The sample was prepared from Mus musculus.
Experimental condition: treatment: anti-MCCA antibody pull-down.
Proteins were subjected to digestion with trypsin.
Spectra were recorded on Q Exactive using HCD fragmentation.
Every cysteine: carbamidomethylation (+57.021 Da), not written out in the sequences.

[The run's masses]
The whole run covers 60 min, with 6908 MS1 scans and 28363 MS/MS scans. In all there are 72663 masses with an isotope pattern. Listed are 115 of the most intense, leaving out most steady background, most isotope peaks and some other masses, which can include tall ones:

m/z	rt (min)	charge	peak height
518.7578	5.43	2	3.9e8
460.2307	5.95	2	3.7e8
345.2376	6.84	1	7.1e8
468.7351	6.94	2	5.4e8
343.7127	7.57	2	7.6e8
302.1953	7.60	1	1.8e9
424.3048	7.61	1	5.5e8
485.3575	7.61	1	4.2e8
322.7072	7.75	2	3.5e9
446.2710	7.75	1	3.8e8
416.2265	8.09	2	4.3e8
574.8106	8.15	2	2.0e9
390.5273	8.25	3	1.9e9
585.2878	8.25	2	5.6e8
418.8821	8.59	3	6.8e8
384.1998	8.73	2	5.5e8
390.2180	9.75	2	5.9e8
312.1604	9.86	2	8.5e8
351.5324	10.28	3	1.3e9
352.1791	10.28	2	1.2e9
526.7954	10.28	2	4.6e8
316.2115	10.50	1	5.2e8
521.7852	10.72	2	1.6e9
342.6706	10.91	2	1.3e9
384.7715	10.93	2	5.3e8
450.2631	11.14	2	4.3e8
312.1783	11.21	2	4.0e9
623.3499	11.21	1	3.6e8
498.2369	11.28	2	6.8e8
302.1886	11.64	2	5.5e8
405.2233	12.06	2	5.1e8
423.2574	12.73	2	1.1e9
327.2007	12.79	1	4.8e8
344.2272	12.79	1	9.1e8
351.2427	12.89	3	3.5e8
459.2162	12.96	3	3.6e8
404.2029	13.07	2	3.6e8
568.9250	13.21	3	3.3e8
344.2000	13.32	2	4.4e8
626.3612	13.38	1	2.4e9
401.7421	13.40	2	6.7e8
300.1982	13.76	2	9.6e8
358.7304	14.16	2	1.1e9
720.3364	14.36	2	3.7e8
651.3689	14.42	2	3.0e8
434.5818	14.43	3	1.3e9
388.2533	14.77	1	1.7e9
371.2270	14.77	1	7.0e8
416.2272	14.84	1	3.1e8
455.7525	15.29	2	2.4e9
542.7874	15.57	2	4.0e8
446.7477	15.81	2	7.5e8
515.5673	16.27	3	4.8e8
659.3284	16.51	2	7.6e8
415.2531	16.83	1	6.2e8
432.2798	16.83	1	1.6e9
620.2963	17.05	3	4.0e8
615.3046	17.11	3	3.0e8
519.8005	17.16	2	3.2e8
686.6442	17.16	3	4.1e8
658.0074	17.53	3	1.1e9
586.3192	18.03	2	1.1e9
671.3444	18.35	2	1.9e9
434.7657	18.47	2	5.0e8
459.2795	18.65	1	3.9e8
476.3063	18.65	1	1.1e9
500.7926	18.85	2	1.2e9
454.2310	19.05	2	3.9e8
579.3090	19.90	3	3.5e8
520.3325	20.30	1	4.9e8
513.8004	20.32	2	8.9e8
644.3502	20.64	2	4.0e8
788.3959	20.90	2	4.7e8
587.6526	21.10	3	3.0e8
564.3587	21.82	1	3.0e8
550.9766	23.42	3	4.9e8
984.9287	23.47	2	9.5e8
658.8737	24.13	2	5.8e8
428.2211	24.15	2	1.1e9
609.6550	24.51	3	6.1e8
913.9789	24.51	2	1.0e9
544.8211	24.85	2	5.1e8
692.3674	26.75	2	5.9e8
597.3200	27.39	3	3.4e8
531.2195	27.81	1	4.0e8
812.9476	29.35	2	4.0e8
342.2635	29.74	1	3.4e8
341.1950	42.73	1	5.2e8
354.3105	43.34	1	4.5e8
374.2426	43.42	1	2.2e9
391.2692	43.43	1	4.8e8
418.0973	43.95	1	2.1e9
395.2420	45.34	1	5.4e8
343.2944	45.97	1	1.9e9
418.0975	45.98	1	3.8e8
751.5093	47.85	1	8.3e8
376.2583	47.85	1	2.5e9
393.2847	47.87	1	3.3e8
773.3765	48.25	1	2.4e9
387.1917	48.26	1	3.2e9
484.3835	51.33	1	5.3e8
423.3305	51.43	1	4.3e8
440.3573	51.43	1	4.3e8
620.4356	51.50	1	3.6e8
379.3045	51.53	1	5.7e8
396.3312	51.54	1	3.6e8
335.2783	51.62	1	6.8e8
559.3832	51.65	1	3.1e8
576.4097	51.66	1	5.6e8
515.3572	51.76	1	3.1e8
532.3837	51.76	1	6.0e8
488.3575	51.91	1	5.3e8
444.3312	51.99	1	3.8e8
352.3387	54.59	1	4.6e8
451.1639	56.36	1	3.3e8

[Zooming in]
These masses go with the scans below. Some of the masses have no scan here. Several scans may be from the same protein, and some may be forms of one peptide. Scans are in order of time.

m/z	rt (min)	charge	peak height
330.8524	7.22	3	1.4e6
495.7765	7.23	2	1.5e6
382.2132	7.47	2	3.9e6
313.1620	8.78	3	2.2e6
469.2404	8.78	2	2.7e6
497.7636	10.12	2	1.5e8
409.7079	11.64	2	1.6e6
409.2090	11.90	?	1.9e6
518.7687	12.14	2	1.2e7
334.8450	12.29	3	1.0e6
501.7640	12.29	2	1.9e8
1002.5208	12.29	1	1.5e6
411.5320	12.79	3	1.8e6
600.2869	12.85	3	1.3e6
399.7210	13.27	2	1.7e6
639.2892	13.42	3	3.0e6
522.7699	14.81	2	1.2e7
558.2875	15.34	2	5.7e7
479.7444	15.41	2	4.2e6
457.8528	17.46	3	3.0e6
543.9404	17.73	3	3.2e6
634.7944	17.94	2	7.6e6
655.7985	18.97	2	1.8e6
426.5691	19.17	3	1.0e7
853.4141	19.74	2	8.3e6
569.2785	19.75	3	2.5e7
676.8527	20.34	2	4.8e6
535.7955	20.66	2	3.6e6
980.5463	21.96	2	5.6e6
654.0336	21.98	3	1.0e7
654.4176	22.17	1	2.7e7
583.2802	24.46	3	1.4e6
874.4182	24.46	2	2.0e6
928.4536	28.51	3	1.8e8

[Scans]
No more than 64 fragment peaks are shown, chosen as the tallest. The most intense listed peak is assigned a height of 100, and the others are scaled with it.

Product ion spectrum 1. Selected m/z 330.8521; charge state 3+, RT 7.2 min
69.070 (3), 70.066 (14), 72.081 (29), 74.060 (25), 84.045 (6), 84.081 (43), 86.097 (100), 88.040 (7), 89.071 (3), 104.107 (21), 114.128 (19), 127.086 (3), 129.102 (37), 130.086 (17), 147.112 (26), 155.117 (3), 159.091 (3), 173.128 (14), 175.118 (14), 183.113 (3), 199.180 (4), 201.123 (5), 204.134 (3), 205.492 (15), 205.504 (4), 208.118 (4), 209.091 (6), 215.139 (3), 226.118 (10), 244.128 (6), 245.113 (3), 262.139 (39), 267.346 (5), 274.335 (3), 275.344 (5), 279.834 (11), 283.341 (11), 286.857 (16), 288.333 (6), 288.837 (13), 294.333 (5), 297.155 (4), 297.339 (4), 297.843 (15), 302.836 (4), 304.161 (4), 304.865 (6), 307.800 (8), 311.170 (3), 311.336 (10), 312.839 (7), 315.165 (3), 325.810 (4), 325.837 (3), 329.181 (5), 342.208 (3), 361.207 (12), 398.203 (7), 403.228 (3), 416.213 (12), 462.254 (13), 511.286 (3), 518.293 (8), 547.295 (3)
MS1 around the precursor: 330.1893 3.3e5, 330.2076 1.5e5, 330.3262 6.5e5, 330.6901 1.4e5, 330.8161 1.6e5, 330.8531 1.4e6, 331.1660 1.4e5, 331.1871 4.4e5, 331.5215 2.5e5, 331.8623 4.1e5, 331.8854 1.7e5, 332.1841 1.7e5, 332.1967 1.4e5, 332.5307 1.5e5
Labelled peaks: 72.081 immonium V; 74.060 y1^2+; 84.081 immonium K-NH3; 86.097 immonium L/I; 88.040 a1; 129.102 y1-H2O; 130.086 y1-NH3; 147.112 y1; 173.128 internal-TV-CO; 183.113 internal-TV-H2O; 201.123 internal-TV; 215.139 internal-TL; 226.118 b2-H2O; 244.128 b2; 245.113 y2-NH3; 262.139 y2; 297.155 b3-H2O; 315.165 b3; 361.207 y3; 398.203 b4-H2O; 416.213 b4; 462.254 y4; 511.286 b5-H2O
Ranking:
#1 DKATLTVDK - fairly high

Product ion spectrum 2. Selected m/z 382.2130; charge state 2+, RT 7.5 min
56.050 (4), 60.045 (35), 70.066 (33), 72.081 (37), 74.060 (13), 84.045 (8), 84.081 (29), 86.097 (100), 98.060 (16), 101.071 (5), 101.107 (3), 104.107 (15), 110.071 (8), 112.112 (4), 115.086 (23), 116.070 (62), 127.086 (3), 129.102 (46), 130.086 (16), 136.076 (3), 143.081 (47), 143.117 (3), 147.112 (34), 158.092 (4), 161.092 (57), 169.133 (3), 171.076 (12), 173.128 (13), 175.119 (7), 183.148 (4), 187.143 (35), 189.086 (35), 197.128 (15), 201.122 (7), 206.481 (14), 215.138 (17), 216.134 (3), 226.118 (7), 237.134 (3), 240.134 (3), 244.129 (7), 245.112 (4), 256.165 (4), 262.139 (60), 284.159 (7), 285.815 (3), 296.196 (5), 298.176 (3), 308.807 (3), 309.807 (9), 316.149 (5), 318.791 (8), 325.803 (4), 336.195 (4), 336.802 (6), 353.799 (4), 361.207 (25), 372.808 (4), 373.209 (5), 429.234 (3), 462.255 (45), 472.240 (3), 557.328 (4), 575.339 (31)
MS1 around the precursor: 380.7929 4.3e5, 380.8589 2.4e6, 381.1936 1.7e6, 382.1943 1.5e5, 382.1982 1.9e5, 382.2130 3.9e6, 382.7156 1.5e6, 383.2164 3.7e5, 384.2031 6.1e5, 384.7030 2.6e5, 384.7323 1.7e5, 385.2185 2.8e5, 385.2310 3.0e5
Labelled peaks: 60.045 a1; 72.081 immonium V; 74.060 immonium T; 84.081 immonium K-NH3; 86.097 immonium L/I; 101.107 immonium K; 129.102 y1-H2O; 130.086 y1-NH3; 147.112 y1; 161.092 a2; 171.076 b2-H2O; 173.128 internal-TV-CO; 187.143 internal-TL-CO; 189.086 b2; 197.128 internal-TL-H2O; 201.122 internal-TV; 215.138 internal-TL; 244.129 y2-H2O; 245.112 y2-NH3; 262.139 y2; 284.159 b3-H2O; 316.149 internal-TVD; 361.207 y3; 373.209 parent-H2O^2+; 429.234 internal-LTVD; 462.255 y4; 557.328 y5-H2O; 575.339 y5
Ranking:
#1 STLTVDK - high

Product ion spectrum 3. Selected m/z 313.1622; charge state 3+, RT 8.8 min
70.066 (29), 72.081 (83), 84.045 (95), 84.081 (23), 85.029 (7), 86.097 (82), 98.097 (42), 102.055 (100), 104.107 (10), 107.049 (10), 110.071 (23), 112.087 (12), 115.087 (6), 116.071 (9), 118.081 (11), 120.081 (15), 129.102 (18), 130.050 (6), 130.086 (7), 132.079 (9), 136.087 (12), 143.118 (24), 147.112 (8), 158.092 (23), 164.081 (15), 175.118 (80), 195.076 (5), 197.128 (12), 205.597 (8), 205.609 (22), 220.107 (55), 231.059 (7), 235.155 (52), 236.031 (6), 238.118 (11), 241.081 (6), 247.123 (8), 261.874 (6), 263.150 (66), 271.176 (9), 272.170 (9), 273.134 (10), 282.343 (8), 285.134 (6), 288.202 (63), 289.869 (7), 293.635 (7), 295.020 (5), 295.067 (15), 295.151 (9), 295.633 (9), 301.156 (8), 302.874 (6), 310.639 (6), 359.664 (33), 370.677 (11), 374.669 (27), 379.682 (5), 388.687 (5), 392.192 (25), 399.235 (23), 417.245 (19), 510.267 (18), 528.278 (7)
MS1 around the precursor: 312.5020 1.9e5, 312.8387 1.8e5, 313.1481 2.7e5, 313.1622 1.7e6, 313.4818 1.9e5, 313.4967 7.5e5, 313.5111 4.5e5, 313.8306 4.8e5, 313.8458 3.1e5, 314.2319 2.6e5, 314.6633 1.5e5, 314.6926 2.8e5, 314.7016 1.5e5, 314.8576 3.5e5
Labelled peaks: 72.081 immonium V; 84.045 immonium E-H2O; 86.097 immonium L/I; 98.097 a1; 102.055 immonium E; 110.071 immonium H; 112.087 immonium R-NH3; 132.079 b2^2+; 158.092 y1-NH3; 175.118 y1; 235.155 a2; 263.150 b2; 271.176 y2-NH3; 288.202 y2; 392.192 b3; 399.235 y3-H2O; 417.245 y3; 528.278 y4-H2O
Ranking:
#1 [+26.0157]-VHEEEIR - fairly high

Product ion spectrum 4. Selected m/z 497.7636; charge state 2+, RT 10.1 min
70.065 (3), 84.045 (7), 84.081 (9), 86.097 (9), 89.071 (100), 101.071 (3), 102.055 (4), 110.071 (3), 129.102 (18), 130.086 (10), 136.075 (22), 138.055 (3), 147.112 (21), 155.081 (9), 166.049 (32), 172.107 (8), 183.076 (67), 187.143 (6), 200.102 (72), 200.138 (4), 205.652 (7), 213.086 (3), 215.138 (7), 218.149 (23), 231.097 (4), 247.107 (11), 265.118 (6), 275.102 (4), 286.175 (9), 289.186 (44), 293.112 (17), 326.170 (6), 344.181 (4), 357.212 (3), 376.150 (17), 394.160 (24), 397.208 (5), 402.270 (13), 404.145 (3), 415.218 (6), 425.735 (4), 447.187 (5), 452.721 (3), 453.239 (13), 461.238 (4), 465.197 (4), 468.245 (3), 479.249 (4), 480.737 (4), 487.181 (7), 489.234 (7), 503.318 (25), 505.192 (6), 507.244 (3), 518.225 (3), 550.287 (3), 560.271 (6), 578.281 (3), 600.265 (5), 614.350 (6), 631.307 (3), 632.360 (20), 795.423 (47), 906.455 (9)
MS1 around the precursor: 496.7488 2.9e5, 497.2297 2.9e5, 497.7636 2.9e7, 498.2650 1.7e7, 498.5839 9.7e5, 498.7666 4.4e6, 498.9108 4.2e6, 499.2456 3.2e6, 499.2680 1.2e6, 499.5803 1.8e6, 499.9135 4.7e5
Labelled peaks: 84.045 immonium E-H2O; 84.081 immonium K-NH3; 86.097 immonium L/I; 101.071 immonium Q; 102.055 immonium E; 129.102 y1-H2O; 130.086 y1-NH3; 136.075 immonium Y; 147.112 y1; 172.107 a2; 183.076 b2-NH3; 187.143 internal-TI-CO; 200.102 b2; 200.138 y2-H2O; 213.086 internal-ET-H2O; 215.138 internal-TI; 218.149 y2; 231.097 internal-ET; 265.118 internal-YE-CO; 275.102 internal-YE-H2O; 286.175 internal-TIA; 289.186 y3; 293.112 internal-YE; 326.170 internal-ETI-H2O; 344.181 internal-ETI; 357.212 internal-TIAA; 376.150 internal-YET-H2O; 394.160 internal-YET; 402.270 y4; 415.218 internal-ETIA; 453.239 y8-H2O^2+; 503.318 y5; 507.244 internal-YETI; 614.350 y6-H2O; 632.360 y6; 795.423 y7; 906.455 y8-NH3
Ranking:
#1 AQYETIAAK - high

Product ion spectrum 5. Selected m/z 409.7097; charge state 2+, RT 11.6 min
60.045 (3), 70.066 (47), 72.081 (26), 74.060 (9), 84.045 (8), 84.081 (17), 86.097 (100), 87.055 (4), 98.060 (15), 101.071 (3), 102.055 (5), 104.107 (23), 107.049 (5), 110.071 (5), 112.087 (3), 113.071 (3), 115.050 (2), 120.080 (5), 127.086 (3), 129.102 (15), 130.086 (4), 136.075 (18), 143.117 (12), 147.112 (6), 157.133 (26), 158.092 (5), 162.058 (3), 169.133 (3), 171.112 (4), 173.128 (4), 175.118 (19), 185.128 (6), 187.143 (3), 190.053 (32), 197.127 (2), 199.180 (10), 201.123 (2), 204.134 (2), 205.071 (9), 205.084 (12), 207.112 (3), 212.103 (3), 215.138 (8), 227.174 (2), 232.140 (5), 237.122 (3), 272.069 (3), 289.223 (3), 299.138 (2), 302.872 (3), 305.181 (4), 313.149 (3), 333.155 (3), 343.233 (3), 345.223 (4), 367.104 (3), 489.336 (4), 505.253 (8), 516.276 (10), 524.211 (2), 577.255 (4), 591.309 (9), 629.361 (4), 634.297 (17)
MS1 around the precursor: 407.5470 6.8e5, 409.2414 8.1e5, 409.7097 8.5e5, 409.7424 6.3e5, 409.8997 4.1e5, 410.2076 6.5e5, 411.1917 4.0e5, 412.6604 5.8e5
Labelled peaks: 70.066 immonium P; 74.060 immonium T; 84.081 immonium K-NH3; 86.097 immonium L/I; 87.055 immonium N; 129.102 y1-H2O; 130.086 y1-NH3; 147.112 y1; 162.058 a1; 190.053 b1; 204.134 y2; 305.181 y3; 313.149 internal-PNT; 516.276 y5; 629.361 y6
Ranking:
#1 [+42.0106]-M[+15.9949]LPNTGK - fairly high

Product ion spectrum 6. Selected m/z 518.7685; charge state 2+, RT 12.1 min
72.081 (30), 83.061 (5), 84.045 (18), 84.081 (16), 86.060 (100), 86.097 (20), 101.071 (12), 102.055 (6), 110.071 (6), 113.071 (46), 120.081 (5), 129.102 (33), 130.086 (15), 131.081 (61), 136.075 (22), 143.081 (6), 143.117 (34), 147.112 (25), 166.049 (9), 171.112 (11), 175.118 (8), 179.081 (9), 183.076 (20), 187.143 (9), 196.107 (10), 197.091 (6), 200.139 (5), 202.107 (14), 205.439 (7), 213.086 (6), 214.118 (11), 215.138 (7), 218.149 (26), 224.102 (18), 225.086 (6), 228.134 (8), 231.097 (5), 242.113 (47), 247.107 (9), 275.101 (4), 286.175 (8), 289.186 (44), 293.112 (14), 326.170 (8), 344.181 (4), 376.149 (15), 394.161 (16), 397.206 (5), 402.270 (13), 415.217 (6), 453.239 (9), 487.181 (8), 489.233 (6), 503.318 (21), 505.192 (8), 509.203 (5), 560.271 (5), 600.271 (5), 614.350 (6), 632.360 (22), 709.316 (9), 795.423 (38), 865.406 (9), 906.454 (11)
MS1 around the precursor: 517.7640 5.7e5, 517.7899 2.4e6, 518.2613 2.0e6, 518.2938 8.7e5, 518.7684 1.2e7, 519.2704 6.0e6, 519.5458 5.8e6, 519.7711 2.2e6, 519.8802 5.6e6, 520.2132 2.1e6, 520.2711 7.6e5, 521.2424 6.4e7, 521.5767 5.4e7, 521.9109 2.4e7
Relative to scan 4, this peptide measures about 42.01 Da heavier. Recurring here: scan 4's y1, y2, y3, y4, y5, y6 and y7. Shifted by that mass: scan 4's b2 to 242.113.
Labelled peaks: 84.045 immonium E-H2O; 84.081 immonium K-NH3; 86.060 a1; 86.097 immonium L/I; 101.071 immonium Q; 102.055 immonium E; 129.102 y1-H2O; 130.086 y1-NH3; 136.075 immonium Y; 143.081 internal-AA; 147.112 y1; 187.143 internal-TI-CO; 200.139 y2-H2O; 213.086 internal-ET-H2O; 214.118 a2; 215.138 internal-TI; 218.149 y2; 224.102 b2-H2O; 225.086 b2-NH3; 231.097 internal-ET; 242.113 b2; 275.101 internal-YE-H2O; 286.175 internal-TIA; 289.186 y3; 293.112 internal-YE; 326.170 internal-ETI-H2O; 344.181 internal-ETI; 376.149 internal-YET-H2O; 394.161 internal-YET; 402.270 y4; 415.217 internal-ETIA; 453.239 y8-H2O^2+; 503.318 y5; 614.350 y6-H2O; 632.360 y6; 795.423 y7; 906.454 y8-NH3
Ranking:
#1 [+42.0106]-AQYETIAAK - fairly high

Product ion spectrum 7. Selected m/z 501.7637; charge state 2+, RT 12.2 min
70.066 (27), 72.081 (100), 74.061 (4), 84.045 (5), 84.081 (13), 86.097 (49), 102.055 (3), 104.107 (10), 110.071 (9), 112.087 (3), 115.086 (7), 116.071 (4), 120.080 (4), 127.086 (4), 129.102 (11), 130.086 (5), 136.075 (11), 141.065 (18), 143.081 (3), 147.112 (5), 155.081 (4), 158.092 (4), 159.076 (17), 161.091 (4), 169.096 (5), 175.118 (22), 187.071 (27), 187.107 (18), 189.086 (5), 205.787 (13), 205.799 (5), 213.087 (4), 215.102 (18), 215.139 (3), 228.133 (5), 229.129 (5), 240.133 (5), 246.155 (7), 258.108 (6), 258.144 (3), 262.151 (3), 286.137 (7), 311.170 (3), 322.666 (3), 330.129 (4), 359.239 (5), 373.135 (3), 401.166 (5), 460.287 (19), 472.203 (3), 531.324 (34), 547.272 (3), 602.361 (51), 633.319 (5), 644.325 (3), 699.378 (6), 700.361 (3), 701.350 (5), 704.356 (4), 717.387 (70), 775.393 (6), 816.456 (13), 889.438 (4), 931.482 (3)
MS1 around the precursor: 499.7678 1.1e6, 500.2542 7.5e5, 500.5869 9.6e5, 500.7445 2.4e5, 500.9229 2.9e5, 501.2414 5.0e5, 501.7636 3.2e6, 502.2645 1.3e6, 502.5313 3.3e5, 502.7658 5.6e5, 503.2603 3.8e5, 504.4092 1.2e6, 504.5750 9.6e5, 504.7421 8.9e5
Labelled peaks: 72.081 immonium V; 74.061 immonium T; 86.097 immonium L/I; 112.087 immonium R-NH3; 115.086 internal-AA-CO; 143.081 internal-AA; 158.092 y1-NH3; 159.076 a2; 175.118 y1; 187.071 b2; 187.107 internal-DV-CO; 215.102 internal-DV; 215.139 internal-TL; 229.129 y2-NH3; 246.155 y2; 258.108 internal-DAA; 258.144 a3; 286.137 b3; 330.129 internal-DVD; 359.239 y3; 401.166 b4; 460.287 y4; 472.203 b5; 531.324 y5; 602.361 y6; 699.378 y7-H2O; 700.361 y7-NH3; 717.387 y7; 816.456 y8; 931.482 y9
Ranking:
#1 ADVDAATLAR - high

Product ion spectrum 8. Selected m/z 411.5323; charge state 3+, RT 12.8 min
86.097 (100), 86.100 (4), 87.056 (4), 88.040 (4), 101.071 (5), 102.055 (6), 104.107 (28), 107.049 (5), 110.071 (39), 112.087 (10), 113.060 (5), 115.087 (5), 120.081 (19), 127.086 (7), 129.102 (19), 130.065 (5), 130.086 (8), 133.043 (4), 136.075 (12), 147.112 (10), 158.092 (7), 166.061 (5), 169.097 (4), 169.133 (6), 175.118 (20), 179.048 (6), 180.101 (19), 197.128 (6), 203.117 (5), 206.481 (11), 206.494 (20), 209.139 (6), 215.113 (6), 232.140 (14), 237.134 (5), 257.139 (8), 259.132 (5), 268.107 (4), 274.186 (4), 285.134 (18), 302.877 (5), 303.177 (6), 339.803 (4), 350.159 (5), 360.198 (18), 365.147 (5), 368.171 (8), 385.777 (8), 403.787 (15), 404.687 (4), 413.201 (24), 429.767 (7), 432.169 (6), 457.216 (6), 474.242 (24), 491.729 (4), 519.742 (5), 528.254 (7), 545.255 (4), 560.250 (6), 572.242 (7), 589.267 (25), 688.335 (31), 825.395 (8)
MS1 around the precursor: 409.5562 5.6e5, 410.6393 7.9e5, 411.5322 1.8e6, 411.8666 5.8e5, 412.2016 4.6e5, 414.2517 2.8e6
Labelled peaks: 86.097 immonium L/I; 87.056 immonium N; 88.040 immonium D; 110.071 immonium H; 112.087 immonium R-NH3; 120.081 immonium F; 158.092 y1-NH3; 175.118 y1; 197.128 b2-CH4SO; 209.139 internal-HV-CO; 215.113 y2-NH3; 232.140 y2; 237.134 internal-HV; 257.139 internal-FH-CO; 285.134 internal-FH; 303.177 y3; 360.198 y4; 404.687 y8-NH3^2+; 413.201 y8^2+; 432.169 internal-M[+15.9949]FH; 457.216 y5-NH3; 474.242 y5; 528.254 y10-CH4SO^2+; 545.255 b4; 560.250 y10^2+; 572.242 y6-NH3; 589.267 y6; 688.335 y7; 825.395 y8
Ranking:
#1 LM[+15.9949]FHVDNGAGR - high

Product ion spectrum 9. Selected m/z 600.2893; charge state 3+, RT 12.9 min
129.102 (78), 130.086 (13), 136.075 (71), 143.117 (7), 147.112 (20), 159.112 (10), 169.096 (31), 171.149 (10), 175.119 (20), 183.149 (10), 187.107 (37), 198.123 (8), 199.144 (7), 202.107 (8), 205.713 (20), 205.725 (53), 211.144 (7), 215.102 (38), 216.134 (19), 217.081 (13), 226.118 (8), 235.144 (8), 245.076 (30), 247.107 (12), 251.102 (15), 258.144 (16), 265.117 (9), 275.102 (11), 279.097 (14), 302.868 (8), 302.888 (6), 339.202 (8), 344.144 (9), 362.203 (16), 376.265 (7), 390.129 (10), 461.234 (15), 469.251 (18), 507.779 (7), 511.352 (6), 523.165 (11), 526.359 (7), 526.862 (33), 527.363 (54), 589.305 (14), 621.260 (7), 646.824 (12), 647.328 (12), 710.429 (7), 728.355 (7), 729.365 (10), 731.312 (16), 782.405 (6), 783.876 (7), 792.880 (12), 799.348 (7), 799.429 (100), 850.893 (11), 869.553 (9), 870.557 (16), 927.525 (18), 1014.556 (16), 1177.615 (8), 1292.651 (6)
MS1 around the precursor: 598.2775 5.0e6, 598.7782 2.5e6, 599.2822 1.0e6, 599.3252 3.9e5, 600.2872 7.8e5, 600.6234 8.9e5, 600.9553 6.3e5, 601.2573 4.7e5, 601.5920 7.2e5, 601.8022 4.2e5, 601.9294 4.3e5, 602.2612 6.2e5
Labelled peaks: 129.102 y1-H2O; 130.086 y1-NH3; 136.075 immonium Y; 147.112 y1; 187.107 a2; 215.102 b2; 258.144 y2-H2O; 339.202 internal-PIQ; 344.144 b3; 461.234 y4; 507.779 y9^2+; 523.165 internal-DEYD; 646.824 y11^2+; 647.328 y11^2+ isotope; 728.355 y12^2+; 782.405 y7-NH3; 783.876 y13-H2O^2+; 792.880 y13^2+; 799.429 y7; 927.525 y8; 1014.556 y9; 1177.615 y10; 1292.651 y11
Ranking:
#1 VDEYDYSKPIQGQQ[+0.9840]K - low
#2 VDEYDYSKPIQGQ[+0.9840]QK - very low
Positional isomers that this scan does not fully resolve.

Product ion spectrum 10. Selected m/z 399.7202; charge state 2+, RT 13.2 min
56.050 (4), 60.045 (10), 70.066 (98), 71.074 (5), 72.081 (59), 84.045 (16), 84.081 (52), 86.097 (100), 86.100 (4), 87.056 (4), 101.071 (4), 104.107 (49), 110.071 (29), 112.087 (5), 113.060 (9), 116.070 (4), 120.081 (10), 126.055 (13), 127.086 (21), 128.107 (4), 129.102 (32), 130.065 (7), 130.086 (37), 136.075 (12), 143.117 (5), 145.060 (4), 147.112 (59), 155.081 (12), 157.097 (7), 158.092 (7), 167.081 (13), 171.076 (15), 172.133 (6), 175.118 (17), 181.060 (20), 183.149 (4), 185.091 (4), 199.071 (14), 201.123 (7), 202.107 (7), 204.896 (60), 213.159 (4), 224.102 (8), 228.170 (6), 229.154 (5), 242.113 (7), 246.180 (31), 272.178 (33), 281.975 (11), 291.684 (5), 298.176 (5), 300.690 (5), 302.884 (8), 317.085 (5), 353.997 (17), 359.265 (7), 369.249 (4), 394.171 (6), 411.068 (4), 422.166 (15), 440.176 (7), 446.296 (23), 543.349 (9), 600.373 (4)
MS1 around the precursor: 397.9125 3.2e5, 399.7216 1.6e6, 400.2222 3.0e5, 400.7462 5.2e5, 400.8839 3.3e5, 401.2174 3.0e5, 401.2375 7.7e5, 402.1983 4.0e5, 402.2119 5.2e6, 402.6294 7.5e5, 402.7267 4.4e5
Labelled peaks: -
Ranking: none found

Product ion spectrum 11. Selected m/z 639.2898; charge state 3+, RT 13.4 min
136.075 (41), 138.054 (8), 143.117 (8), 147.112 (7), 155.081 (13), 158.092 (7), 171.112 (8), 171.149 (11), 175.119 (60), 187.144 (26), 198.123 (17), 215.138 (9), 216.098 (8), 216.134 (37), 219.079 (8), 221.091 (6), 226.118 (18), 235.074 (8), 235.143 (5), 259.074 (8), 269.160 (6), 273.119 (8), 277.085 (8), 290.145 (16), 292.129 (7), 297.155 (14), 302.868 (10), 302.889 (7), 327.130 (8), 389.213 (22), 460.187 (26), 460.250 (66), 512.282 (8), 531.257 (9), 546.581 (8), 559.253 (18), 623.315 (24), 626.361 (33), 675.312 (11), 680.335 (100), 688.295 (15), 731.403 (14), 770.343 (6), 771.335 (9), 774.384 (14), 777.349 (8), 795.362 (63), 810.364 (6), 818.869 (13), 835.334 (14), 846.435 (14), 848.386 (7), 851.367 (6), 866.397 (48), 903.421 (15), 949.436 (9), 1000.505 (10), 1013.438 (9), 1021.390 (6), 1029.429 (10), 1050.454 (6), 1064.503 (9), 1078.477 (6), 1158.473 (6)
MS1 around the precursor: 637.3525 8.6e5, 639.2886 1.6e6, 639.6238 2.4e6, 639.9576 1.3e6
Labelled peaks: 136.075 immonium Y; 143.117 internal-AV-CO; 155.081 internal-PG; 158.092 y1-NH3; 171.112 internal-AV; 175.119 y1; 198.123 b2-H2O; 216.134 b2; 219.079 internal-AM[+15.9949]; 221.091 internal-GY; 226.118 internal-PGA; 235.074 internal-M[+31.9898]A; 273.119 y2-NH3; 290.145 y2; 292.129 internal-GYA; 297.155 internal-PGAA; 389.213 y3; 460.250 y4; 512.282 b6; 623.315 y5; 680.335 y6; 777.349 y7-H2O; 795.362 y7; 848.386 y8-H2O; 866.397 y8; 1029.429 y9; 1050.454 b10; 1158.473 y10
Ranking:
#1 SKPGAAM[+15.9949]VEM[+31.9898]ADGYAVDR - fairly high

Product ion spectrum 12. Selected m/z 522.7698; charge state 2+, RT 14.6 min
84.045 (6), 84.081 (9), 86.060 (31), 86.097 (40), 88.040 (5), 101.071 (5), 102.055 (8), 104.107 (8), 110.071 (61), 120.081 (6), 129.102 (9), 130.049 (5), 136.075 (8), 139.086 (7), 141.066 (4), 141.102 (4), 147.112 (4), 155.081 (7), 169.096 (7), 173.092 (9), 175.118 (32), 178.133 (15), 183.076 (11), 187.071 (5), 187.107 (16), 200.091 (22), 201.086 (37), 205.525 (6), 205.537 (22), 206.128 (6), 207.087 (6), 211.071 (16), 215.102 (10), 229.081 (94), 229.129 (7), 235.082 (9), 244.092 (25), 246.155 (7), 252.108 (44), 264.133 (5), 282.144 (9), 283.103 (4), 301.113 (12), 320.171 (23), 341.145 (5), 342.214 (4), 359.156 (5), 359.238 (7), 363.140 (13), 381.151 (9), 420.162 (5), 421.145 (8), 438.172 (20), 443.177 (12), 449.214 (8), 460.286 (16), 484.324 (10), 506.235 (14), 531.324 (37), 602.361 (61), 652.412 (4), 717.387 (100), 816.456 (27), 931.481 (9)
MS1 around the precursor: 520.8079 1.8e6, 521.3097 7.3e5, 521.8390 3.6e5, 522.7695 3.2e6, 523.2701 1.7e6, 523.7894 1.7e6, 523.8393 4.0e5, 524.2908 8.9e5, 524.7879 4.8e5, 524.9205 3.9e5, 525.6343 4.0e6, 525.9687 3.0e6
Against scan 7, this peptide measures about 42.01 Da heavier. Recurring here: that scan's y2, y3, y4, y5, y6, y7, y8 and y9. Moved by the same mass: scan 7's b2 to 229.081, b4 to 443.177.
Labelled peaks: 86.060 a1; 86.097 immonium L/I; 88.040 immonium D; 155.081 internal-AT-H2O; 173.092 internal-AT; 175.118 y1; 187.071 internal-DA; 187.107 internal-DV-CO; 201.086 a2; 211.071 b2-H2O; 215.102 internal-DV; 229.081 b2; 229.129 y2-NH3; 246.155 y2; 342.214 y3-NH3; 359.156 internal-DAAT; 359.238 y3; 443.177 b4; 460.286 y4; 531.324 y5; 602.361 y6; 717.387 y7; 816.456 y8; 931.481 y9
Ranking:
#1 [+42.0106]-ADVDAATLAR - fairly high

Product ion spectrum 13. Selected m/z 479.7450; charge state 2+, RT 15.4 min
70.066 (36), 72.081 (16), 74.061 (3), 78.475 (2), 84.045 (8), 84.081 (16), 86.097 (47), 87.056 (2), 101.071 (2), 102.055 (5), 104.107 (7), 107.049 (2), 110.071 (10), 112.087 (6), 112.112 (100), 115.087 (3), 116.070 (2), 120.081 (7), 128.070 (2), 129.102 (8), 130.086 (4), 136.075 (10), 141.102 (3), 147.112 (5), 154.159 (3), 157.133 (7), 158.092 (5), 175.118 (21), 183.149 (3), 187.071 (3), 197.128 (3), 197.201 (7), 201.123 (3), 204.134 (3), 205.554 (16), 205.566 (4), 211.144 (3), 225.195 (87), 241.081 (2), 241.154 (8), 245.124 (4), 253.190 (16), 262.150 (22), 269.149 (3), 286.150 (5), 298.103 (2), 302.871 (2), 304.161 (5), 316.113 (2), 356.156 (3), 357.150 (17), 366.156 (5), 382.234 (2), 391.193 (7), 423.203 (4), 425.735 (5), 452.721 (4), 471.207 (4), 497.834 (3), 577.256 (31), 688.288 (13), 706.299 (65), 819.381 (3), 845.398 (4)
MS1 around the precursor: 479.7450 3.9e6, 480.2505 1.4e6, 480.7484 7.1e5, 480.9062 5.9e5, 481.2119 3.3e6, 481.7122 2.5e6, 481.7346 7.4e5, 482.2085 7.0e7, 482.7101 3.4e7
Labelled peaks: 84.045 immonium E-H2O; 86.097 immonium L/I; 102.055 immonium E; 112.087 immonium R-NH3; 112.112 a1; 158.092 y1-NH3; 175.118 y1; 187.071 internal-EG; 225.195 a2; 245.124 y2-NH3; 253.190 b2; 262.150 y2; 298.103 internal-EGE-H2O; 316.113 internal-EGE; 382.234 b3; 391.193 y3; 577.256 y5; 688.288 y6-H2O; 706.299 y6; 819.381 y7
Ranking:
#1 [+26.0157]-LLEGEESR - medium

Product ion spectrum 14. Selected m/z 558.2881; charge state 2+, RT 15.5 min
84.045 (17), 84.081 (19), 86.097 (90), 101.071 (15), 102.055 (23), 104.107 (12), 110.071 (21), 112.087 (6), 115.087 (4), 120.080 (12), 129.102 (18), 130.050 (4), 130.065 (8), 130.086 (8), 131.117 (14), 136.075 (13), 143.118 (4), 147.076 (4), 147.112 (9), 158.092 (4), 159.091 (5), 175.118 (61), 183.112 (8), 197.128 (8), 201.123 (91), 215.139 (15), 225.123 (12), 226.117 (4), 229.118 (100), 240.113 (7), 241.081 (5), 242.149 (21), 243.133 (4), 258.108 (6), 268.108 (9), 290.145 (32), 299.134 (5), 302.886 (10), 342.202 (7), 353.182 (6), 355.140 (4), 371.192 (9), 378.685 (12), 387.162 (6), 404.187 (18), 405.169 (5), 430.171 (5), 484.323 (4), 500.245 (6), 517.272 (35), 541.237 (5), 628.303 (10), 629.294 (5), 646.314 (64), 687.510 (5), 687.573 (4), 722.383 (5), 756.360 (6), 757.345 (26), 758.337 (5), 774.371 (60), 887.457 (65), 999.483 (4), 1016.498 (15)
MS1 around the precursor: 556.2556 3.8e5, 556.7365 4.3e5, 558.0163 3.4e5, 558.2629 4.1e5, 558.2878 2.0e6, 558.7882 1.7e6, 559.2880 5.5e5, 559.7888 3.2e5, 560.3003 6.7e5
Labelled peaks: 84.045 immonium E-H2O; 86.097 immonium L/I; 101.071 immonium Q; 102.055 immonium E; 112.087 immonium R-NH3; 158.092 y1-NH3; 175.118 y1; 201.123 a2; 215.139 internal-EL-CO; 225.123 internal-EL-H2O; 229.118 b2; 242.149 internal-LQ; 243.133 internal-EL; 258.108 internal-QE; 290.145 y2; 342.202 b3; 353.182 internal-ELQ-H2O; 371.192 internal-ELQ; 378.685 y6-H2O^2+; 387.162 y3-NH3; 404.187 y3; 500.245 y4-NH3; 517.272 y4; 628.303 y5-H2O; 629.294 y5-NH3; 646.314 y5; 756.360 y6-H2O; 757.345 y6-NH3; 774.371 y6; 887.457 y7; 1016.498 y8
Ranking:
#1 VELQELNDR - high

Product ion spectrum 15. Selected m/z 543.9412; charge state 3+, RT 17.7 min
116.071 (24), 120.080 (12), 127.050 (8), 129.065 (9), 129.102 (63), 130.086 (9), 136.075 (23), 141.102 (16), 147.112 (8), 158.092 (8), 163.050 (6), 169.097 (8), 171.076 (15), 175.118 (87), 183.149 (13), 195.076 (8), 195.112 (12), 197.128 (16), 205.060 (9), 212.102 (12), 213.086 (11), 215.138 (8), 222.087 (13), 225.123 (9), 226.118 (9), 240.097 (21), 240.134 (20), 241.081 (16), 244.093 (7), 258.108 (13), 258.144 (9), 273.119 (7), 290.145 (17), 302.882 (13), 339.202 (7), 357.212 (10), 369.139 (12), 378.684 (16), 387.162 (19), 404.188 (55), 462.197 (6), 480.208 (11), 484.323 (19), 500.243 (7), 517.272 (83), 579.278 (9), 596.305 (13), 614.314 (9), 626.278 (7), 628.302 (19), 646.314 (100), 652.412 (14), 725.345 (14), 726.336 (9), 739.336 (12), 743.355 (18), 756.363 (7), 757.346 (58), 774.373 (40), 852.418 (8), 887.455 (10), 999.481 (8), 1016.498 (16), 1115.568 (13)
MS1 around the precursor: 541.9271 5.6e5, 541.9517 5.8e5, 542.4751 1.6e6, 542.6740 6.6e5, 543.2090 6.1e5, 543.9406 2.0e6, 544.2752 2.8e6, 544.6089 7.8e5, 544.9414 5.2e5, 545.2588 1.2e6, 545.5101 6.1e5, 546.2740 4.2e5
Compared with scan 14, the neutral mass is about 514.24 Da heavier. Recurring here: scan 14's y1, y2, y3, y4, y5, y6, y7 and y8. Shifted by that mass: scan 14's b2 to 743.355 (b6 here).
Labelled peaks: 116.071 a1; 158.092 y1-NH3; 175.118 y1; 240.097 b2-H2O; 240.134 internal-EK-H2O; 241.081 b2-NH3; 244.093 internal-NE; 258.108 b2; 258.144 internal-EK; 273.119 y2-NH3; 290.145 y2; 339.202 internal-EKV-H2O; 357.212 internal-EKV; 369.139 b3-H2O; 378.684 y6-H2O^2+; 387.162 y3-NH3; 404.188 y3; 500.243 y4-NH3; 517.272 y4; 596.305 b5-H2O; 614.314 b5; 628.302 y5-H2O; 646.314 y5; 725.345 b6-H2O; 726.336 b6-NH3; 743.355 b6; 756.363 y6-H2O; 757.346 y6-NH3; 774.373 y6; 887.455 y7; 999.481 y8-NH3; 1016.498 y8; 1115.568 y9
Ranking:
#1 [+42.0106]-TNEKVELQELNDR - fairly high

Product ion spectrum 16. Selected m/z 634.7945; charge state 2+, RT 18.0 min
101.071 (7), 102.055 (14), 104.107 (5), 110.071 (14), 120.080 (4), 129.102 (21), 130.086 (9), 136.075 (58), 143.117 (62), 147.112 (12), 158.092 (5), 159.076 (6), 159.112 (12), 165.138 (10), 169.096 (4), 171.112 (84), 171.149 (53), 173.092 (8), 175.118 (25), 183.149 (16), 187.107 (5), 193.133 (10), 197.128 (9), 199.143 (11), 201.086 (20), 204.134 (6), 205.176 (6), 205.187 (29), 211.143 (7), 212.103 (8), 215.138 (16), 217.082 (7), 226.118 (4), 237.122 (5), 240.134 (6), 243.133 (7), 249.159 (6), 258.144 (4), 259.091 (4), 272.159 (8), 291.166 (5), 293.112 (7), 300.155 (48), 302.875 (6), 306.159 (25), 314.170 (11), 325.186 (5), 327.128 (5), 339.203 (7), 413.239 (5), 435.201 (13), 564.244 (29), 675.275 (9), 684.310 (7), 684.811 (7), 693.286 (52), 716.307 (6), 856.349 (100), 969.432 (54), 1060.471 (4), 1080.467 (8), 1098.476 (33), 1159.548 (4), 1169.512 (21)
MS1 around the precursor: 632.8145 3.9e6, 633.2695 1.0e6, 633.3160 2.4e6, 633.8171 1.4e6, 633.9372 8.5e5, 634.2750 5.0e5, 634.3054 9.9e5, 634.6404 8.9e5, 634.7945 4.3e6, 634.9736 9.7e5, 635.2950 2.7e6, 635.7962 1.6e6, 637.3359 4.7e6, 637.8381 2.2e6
Labelled peaks: 102.055 immonium E; 136.075 immonium Y; 143.117 a2; 158.092 y1-NH3; 171.112 b2; 173.092 internal-AE-CO; 175.118 y1; 201.086 internal-AE; 215.138 internal-EL-CO; 243.133 internal-EL; 259.091 internal-EE; 272.159 a3; 293.112 internal-YE; 300.155 b3; 306.159 y2; 314.170 internal-AEL; 413.239 b4; 435.201 y3; 564.244 y4; 675.275 y5-H2O; 693.286 y5; 856.349 y6; 969.432 y7; 1080.467 y8-H2O; 1098.476 y8; 1169.512 y9
Ranking:
#1 VAELYEEEMR - high

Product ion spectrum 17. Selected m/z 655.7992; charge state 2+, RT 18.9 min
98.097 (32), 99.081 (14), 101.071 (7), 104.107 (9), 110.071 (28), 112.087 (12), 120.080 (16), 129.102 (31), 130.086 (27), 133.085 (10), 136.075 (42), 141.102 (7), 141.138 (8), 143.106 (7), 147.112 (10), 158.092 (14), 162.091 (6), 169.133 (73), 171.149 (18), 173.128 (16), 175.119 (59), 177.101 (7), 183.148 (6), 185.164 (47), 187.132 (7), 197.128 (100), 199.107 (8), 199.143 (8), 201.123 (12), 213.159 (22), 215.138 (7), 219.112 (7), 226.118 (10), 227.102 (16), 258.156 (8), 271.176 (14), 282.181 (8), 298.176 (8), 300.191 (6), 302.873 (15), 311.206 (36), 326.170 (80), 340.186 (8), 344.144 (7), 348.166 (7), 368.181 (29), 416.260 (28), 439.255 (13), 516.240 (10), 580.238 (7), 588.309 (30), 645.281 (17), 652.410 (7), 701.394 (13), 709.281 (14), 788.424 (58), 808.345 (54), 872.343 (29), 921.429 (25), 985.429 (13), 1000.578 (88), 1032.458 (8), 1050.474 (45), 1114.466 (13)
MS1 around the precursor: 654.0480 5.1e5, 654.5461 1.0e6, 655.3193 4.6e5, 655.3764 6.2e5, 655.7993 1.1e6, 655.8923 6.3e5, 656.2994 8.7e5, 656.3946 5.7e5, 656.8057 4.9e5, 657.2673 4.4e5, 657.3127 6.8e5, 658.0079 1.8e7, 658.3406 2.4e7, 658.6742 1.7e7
Labelled peaks: 98.097 a1; 112.087 immonium R-NH3; 136.075 immonium Y; 158.092 y1-NH3; 169.133 a2; 175.119 y1; 197.128 b2; 258.156 y2-CH4SO; 298.176 a3; 326.170 b3; 439.255 b4; 516.240 y4-CH4SO; 580.238 y4; 645.281 y5-CH4SO; 709.281 y5; 808.345 y6-CH4SO; 872.343 y6; 921.429 y7-CH4SO; 985.429 y7; 1050.474 y8-CH4SO; 1114.466 y8
Ranking:
#1 [+26.0157]-VAELYEEEM[+15.9949]R - fairly high

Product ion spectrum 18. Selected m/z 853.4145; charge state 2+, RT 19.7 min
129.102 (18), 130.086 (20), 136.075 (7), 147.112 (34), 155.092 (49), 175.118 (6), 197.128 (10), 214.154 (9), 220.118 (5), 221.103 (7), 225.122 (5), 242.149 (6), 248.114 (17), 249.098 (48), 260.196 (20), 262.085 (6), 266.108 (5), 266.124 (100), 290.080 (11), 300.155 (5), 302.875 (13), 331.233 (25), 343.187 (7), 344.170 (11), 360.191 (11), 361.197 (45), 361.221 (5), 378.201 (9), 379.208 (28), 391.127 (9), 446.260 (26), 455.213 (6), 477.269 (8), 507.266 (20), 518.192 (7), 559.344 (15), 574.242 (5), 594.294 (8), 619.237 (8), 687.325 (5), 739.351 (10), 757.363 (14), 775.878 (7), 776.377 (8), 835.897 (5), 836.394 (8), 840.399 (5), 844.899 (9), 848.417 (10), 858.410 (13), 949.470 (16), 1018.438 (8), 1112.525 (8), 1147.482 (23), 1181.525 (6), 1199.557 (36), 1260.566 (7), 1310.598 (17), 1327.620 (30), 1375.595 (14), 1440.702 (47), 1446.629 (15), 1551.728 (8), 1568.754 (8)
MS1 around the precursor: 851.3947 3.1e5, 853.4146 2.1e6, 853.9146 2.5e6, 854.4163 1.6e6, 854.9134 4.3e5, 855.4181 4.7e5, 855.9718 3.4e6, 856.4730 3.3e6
Labelled peaks: 129.102 y1-H2O; 130.086 y1-NH3; 136.075 immonium Y; 147.112 y1; 214.154 internal-QI-CO; 242.149 internal-QI; 248.114 b2-H2O; 249.098 b2-NH3; 260.196 y2; 262.085 internal-TC; 266.124 b2; 290.080 internal-CE; 300.155 internal-IDA; 331.233 y3; 361.197 b3-H2O; 379.208 b3; 391.127 internal-TCE; 446.260 y4; 507.266 b4; 518.192 internal-CEID; 559.344 y5; 574.242 b9^2+; 594.294 b5; 739.351 b6-H2O; 757.363 b6; 775.878 y13-H2O^2+; 776.377 y13-NH3^2+; 840.399 b7-H2O; 844.899 parent-NH3^2+; 848.417 y7; 858.410 b7; 949.470 y8; 1018.438 b8; 1112.525 y9; 1147.482 b9; 1199.557 y10; 1260.566 b10; 1310.598 y11-NH3; 1327.620 y11; 1375.595 b11; 1440.702 y12; 1446.629 b12; 1551.728 y13-NH3; 1568.754 y13
Ranking:
#1 HQIQSYTCEIDALK - high

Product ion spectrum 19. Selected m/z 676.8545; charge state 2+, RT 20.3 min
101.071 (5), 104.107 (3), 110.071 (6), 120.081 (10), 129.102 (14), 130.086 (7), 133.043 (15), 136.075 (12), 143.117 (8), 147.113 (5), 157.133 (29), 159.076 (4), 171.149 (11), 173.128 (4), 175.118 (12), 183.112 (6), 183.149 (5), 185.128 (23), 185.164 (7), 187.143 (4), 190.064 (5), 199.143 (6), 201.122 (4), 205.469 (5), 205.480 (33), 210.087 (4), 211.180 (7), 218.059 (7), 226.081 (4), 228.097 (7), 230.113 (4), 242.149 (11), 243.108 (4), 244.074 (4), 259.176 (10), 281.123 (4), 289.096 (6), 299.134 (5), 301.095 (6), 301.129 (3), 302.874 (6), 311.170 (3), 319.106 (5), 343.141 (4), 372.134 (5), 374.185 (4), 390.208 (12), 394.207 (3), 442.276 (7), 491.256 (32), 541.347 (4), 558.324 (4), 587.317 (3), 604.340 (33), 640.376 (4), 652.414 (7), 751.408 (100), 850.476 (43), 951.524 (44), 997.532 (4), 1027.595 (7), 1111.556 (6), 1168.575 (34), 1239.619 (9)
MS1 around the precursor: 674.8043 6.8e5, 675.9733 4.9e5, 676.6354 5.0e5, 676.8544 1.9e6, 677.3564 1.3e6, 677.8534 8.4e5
Labelled peaks: 120.081 immonium F; 133.043 immonium C(cam); 157.133 a2; 159.076 internal-TG; 173.128 internal-TV-CO; 175.118 y1; 183.112 internal-TV-H2O; 185.128 b2; 190.064 internal-GC-CO; 201.122 internal-TV; 218.059 internal-GC; 230.113 internal-TGA; 242.149 b3; 289.096 internal-AGC; 301.095 internal-GCT-H2O; 319.106 internal-GCT; 390.208 y4; 491.256 y5; 587.317 y6-NH3; 604.340 y6; 751.408 y7; 850.476 y8; 951.524 y9; 1111.556 y10; 1168.575 y11; 1239.619 y12
Ranking:
#1 LAGCTVFITGASR - high

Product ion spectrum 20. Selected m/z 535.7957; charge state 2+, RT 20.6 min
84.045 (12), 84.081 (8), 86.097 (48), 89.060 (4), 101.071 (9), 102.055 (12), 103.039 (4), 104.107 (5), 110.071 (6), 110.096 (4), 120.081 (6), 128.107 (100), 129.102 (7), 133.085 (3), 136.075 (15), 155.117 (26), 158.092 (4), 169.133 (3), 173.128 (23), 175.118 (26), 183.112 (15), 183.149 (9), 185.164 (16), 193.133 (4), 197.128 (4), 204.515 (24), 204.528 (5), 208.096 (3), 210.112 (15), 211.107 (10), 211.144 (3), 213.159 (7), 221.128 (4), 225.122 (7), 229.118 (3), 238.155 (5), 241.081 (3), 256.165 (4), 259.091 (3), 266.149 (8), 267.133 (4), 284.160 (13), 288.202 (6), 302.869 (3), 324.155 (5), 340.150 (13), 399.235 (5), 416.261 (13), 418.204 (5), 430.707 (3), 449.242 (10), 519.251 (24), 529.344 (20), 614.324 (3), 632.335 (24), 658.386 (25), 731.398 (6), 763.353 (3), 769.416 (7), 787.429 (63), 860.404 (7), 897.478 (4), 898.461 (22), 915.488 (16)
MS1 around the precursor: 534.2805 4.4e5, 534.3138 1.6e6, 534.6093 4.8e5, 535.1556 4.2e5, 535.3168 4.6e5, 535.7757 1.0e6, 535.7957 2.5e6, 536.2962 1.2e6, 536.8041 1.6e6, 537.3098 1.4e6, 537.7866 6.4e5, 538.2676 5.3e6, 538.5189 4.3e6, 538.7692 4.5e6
Labelled peaks: 84.045 immonium E-H2O; 86.097 immonium L/I; 101.071 immonium Q; 102.055 immonium E; 128.107 a1; 158.092 y1-NH3; 175.118 y1; 241.081 internal-EE-H2O; 256.165 a2; 259.091 internal-EE; 266.149 b2-H2O; 267.133 b2-NH3; 284.160 b2; 288.202 y2; 399.235 y3-NH3; 416.261 y3; 449.242 y7-H2O^2+; 529.344 y4; 658.386 y5; 769.416 y6-H2O; 787.429 y6; 897.478 y7-H2O; 898.461 y7-NH3; 915.488 y7
Ranking:
#1 [+42.0106]-LQEEIQLR - medium

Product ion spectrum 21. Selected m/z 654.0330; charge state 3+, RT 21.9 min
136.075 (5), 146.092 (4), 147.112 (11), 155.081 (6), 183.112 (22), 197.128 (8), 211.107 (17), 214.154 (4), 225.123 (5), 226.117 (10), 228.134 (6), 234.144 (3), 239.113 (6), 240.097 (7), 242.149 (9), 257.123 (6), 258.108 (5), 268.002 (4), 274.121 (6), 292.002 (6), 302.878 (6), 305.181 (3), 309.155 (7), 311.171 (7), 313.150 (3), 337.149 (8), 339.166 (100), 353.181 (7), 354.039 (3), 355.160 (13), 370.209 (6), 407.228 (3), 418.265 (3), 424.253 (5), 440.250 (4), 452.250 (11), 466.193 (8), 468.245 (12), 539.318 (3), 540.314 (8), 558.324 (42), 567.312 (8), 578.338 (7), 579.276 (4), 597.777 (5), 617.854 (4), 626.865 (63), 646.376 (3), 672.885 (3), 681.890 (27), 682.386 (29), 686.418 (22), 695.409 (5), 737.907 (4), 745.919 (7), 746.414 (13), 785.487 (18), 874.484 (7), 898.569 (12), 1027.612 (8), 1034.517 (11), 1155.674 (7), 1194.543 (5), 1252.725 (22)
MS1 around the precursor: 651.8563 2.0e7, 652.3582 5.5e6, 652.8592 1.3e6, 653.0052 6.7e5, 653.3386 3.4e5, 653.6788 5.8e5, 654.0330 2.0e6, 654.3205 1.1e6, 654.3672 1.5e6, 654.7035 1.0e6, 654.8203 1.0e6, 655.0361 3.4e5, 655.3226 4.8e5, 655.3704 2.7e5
Labelled peaks: 147.112 y1; 155.081 internal-PG; 183.112 a2; 211.107 b2; 214.154 internal-QL-CO; 226.117 internal-QP; 228.134 internal-VQ; 240.097 internal-GAE-H2O; 242.149 internal-QL; 257.123 internal-QQ; 258.108 internal-GAE; 311.171 a3; 313.150 internal-PGAS; 339.166 b3; 355.160 internal-PGAE; 370.209 internal-QLQ; 424.253 a4; 452.250 b4; 468.245 internal-PGAEL; 540.314 y6-H2O; 558.324 y6; 567.312 internal-PGAELV; 578.338 y12^2+; 617.854 y13-H2O^2+; 626.865 y13^2+; 681.890 y14-H2O^2+; 682.386 y14-NH3^2+; 686.418 y7; 745.919 y15-H2O^2+; 746.414 y15-NH3^2+; 785.487 y8; 898.569 y9; 1027.612 y10; 1155.674 y12; 1252.725 y13
Ranking:
#1 [-17.0265]-QVQLQQPGAELVKPGASVK - high

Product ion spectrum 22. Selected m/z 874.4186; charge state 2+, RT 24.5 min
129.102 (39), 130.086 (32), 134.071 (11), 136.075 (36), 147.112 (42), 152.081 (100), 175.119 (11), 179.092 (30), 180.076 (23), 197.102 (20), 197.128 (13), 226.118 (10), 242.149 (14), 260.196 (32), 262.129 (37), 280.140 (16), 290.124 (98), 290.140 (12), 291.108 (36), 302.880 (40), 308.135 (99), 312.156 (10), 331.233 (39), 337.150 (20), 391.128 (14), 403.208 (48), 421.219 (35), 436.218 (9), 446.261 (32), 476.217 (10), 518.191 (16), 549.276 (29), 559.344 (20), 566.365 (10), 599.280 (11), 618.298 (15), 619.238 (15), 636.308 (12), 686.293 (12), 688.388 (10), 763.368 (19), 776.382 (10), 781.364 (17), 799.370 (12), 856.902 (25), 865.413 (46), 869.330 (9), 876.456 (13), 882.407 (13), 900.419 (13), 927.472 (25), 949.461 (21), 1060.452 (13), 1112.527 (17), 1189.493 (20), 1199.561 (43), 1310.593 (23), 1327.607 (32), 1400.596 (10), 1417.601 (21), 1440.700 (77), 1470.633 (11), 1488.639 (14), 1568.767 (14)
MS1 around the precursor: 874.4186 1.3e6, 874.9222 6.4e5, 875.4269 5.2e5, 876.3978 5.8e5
Against scan 18, this peptide measures about 42.01 Da heavier. Shared peaks include scan 18's y4, y5, y8, y9, y10, y11, y12 and y13. Moved by the same mass: that scan's b2 to 308.135, b3 to 421.219, b4 to 549.276, b5 to 636.308, b6 to 799.370.
Labelled peaks: 129.102 y1-H2O; 130.086 y1-NH3; 136.075 immonium Y; 147.112 y1; 152.081 a1; 180.076 b1; 242.149 internal-QI; 260.196 y2; 280.140 a2; 290.124 b2-H2O; 291.108 b2-NH3; 308.135 b2; 331.233 y3; 391.128 internal-TCE; 403.208 b3-H2O; 421.219 b3; 446.261 y4; 518.191 internal-CEID; 549.276 b4; 559.344 y5; 618.298 b5-H2O; 636.308 b5; 688.388 y6; 781.364 b6-H2O; 799.370 b6; 865.413 parent-H2O^2+; 882.407 b7-H2O; 900.419 b7; 949.461 y8; 1060.452 b8; 1112.527 y9; 1189.493 b9; 1199.561 y10; 1310.593 y11-NH3; 1327.607 y11; 1417.601 b11; 1440.700 y12; 1470.633 b12-H2O; 1488.639 b12; 1568.767 y13
Ranking:
#1 [+42.0106]-HQIQSYTCEIDALK - fairly high

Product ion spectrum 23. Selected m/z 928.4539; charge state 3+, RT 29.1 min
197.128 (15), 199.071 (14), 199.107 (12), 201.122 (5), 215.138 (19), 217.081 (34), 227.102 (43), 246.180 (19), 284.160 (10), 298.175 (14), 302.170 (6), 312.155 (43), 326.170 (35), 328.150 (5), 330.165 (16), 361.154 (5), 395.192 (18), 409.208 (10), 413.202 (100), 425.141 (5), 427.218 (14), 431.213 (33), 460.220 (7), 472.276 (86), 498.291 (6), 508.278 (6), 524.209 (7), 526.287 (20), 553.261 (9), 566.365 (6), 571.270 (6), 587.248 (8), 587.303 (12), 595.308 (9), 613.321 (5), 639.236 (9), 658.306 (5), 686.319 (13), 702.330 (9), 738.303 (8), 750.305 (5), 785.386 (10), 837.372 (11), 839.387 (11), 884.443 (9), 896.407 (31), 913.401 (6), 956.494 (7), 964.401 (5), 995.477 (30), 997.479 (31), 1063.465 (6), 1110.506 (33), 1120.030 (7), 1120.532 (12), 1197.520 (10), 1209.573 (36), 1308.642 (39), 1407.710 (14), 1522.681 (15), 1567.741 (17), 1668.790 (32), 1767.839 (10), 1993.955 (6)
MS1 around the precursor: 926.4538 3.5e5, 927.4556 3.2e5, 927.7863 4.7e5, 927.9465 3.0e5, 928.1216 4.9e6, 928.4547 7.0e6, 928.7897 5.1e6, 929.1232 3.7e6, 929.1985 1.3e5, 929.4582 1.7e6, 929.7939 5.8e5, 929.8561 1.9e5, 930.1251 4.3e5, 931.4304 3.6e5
Labelled peaks: 201.122 b2; 284.160 b3-H2O; 302.170 b3; 312.155 internal-VTQ[+0.9840]-H2O; 330.165 internal-VTQ[+0.9840]; 413.202 b4-H2O; 431.213 b4; 526.287 b5-H2O; 997.479 b10-H2O; 1120.030 y21^2+; 1120.532 y21^2+ isotope
Ranking:
#1 TVTQ[+0.9840]LVAEDGSRVYVVGTAHFSDDSK at M+1 - low

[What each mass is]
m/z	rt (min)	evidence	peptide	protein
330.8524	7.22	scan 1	DKATLTVDK	Ighv1-61
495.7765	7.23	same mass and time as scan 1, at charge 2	DKATLTVDK	Ighv1-61
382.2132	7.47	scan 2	STLTVDK	Ighv1-69
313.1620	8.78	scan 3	[+26.0157]-VHEEEIR	Des
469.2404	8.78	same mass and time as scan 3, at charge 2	[+26.0157]-VHEEEIR	Des
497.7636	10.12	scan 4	AQYETIAAK	Des
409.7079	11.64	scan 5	[+42.0106]-M[+15.9949]LPNTGK	Hsdl2
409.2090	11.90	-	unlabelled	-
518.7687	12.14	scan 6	[+42.0106]-AQYETIAAK	Des
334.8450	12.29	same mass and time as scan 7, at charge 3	ADVDAATLAR	Des
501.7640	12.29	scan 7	ADVDAATLAR	Des
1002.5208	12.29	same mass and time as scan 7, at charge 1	ADVDAATLAR	Des
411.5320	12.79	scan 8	LM[+15.9949]FHVDNGAGR	Lama2
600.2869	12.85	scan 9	VDEYDYSKPIQGQQ[+0.9840]K (site uncertain)	Sdha
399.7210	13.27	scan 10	unlabelled	-
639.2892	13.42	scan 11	SKPGAAM[+15.9949]VEM[+31.9898]ADGYAVDR	Hnrnpl
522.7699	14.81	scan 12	[+42.0106]-ADVDAATLAR	Des
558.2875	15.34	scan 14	VELQELNDR	Des (or a close relative)
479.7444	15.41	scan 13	[+26.0157]-LLEGEESR (uncertain)	Des (or a close relative), if the peptide is right
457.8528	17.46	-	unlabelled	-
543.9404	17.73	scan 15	[+42.0106]-TNEKVELQELNDR	Des (or a close relative)
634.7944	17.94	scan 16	VAELYEEEMR	Des
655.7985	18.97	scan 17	[+26.0157]-VAELYEEEM[+15.9949]R	Des
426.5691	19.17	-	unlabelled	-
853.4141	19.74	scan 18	HQIQSYTCEIDALK	Des
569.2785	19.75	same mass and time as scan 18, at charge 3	HQIQSYTCEIDALK	Des
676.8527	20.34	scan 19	LAGCTVFITGASR	Hsdl2
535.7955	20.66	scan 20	[+42.0106]-LQEEIQLR (uncertain)	Des, if the peptide is right
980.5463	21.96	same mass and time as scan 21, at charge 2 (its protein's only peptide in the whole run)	[-17.0265]-QVQLQQPGAELVKPGASVK	Ighv1-72 (or a close relative) (rests on one peptide)
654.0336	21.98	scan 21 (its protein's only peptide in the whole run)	[-17.0265]-QVQLQQPGAELVKPGASVK	Ighv1-72 (or a close relative) (rests on one peptide)
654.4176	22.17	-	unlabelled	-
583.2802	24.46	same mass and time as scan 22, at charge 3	[+42.0106]-HQIQSYTCEIDALK	Des
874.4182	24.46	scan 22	[+42.0106]-HQIQSYTCEIDALK	Des
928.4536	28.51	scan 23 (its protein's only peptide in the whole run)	TVTQ[+0.9840]LVAEDGSRVYVVGTAHFSDDSK at M+1 (uncertain)	Trabd, if the peptide is right (rests on one peptide)

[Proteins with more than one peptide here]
- Scans 3, 4, 6, 7, 12, 14, 15, 16, 17, 18 and 22: 7 peptides of Desmin (Des, P31001). These scans cover residues 105-117, 150-159, 212-221, 241-247, 278-286 and 325-338 of its 469 residues. 2 of the peptides could also come from a close relative. Scans 13 and 20 may belong here too.
- Scans 5 and 19: 2 peptides of Hydroxysteroid dehydrogenase-like protein 2 (Hsdl2, Q2TPA8). These scans cover residues 1-20 of its 490 residues.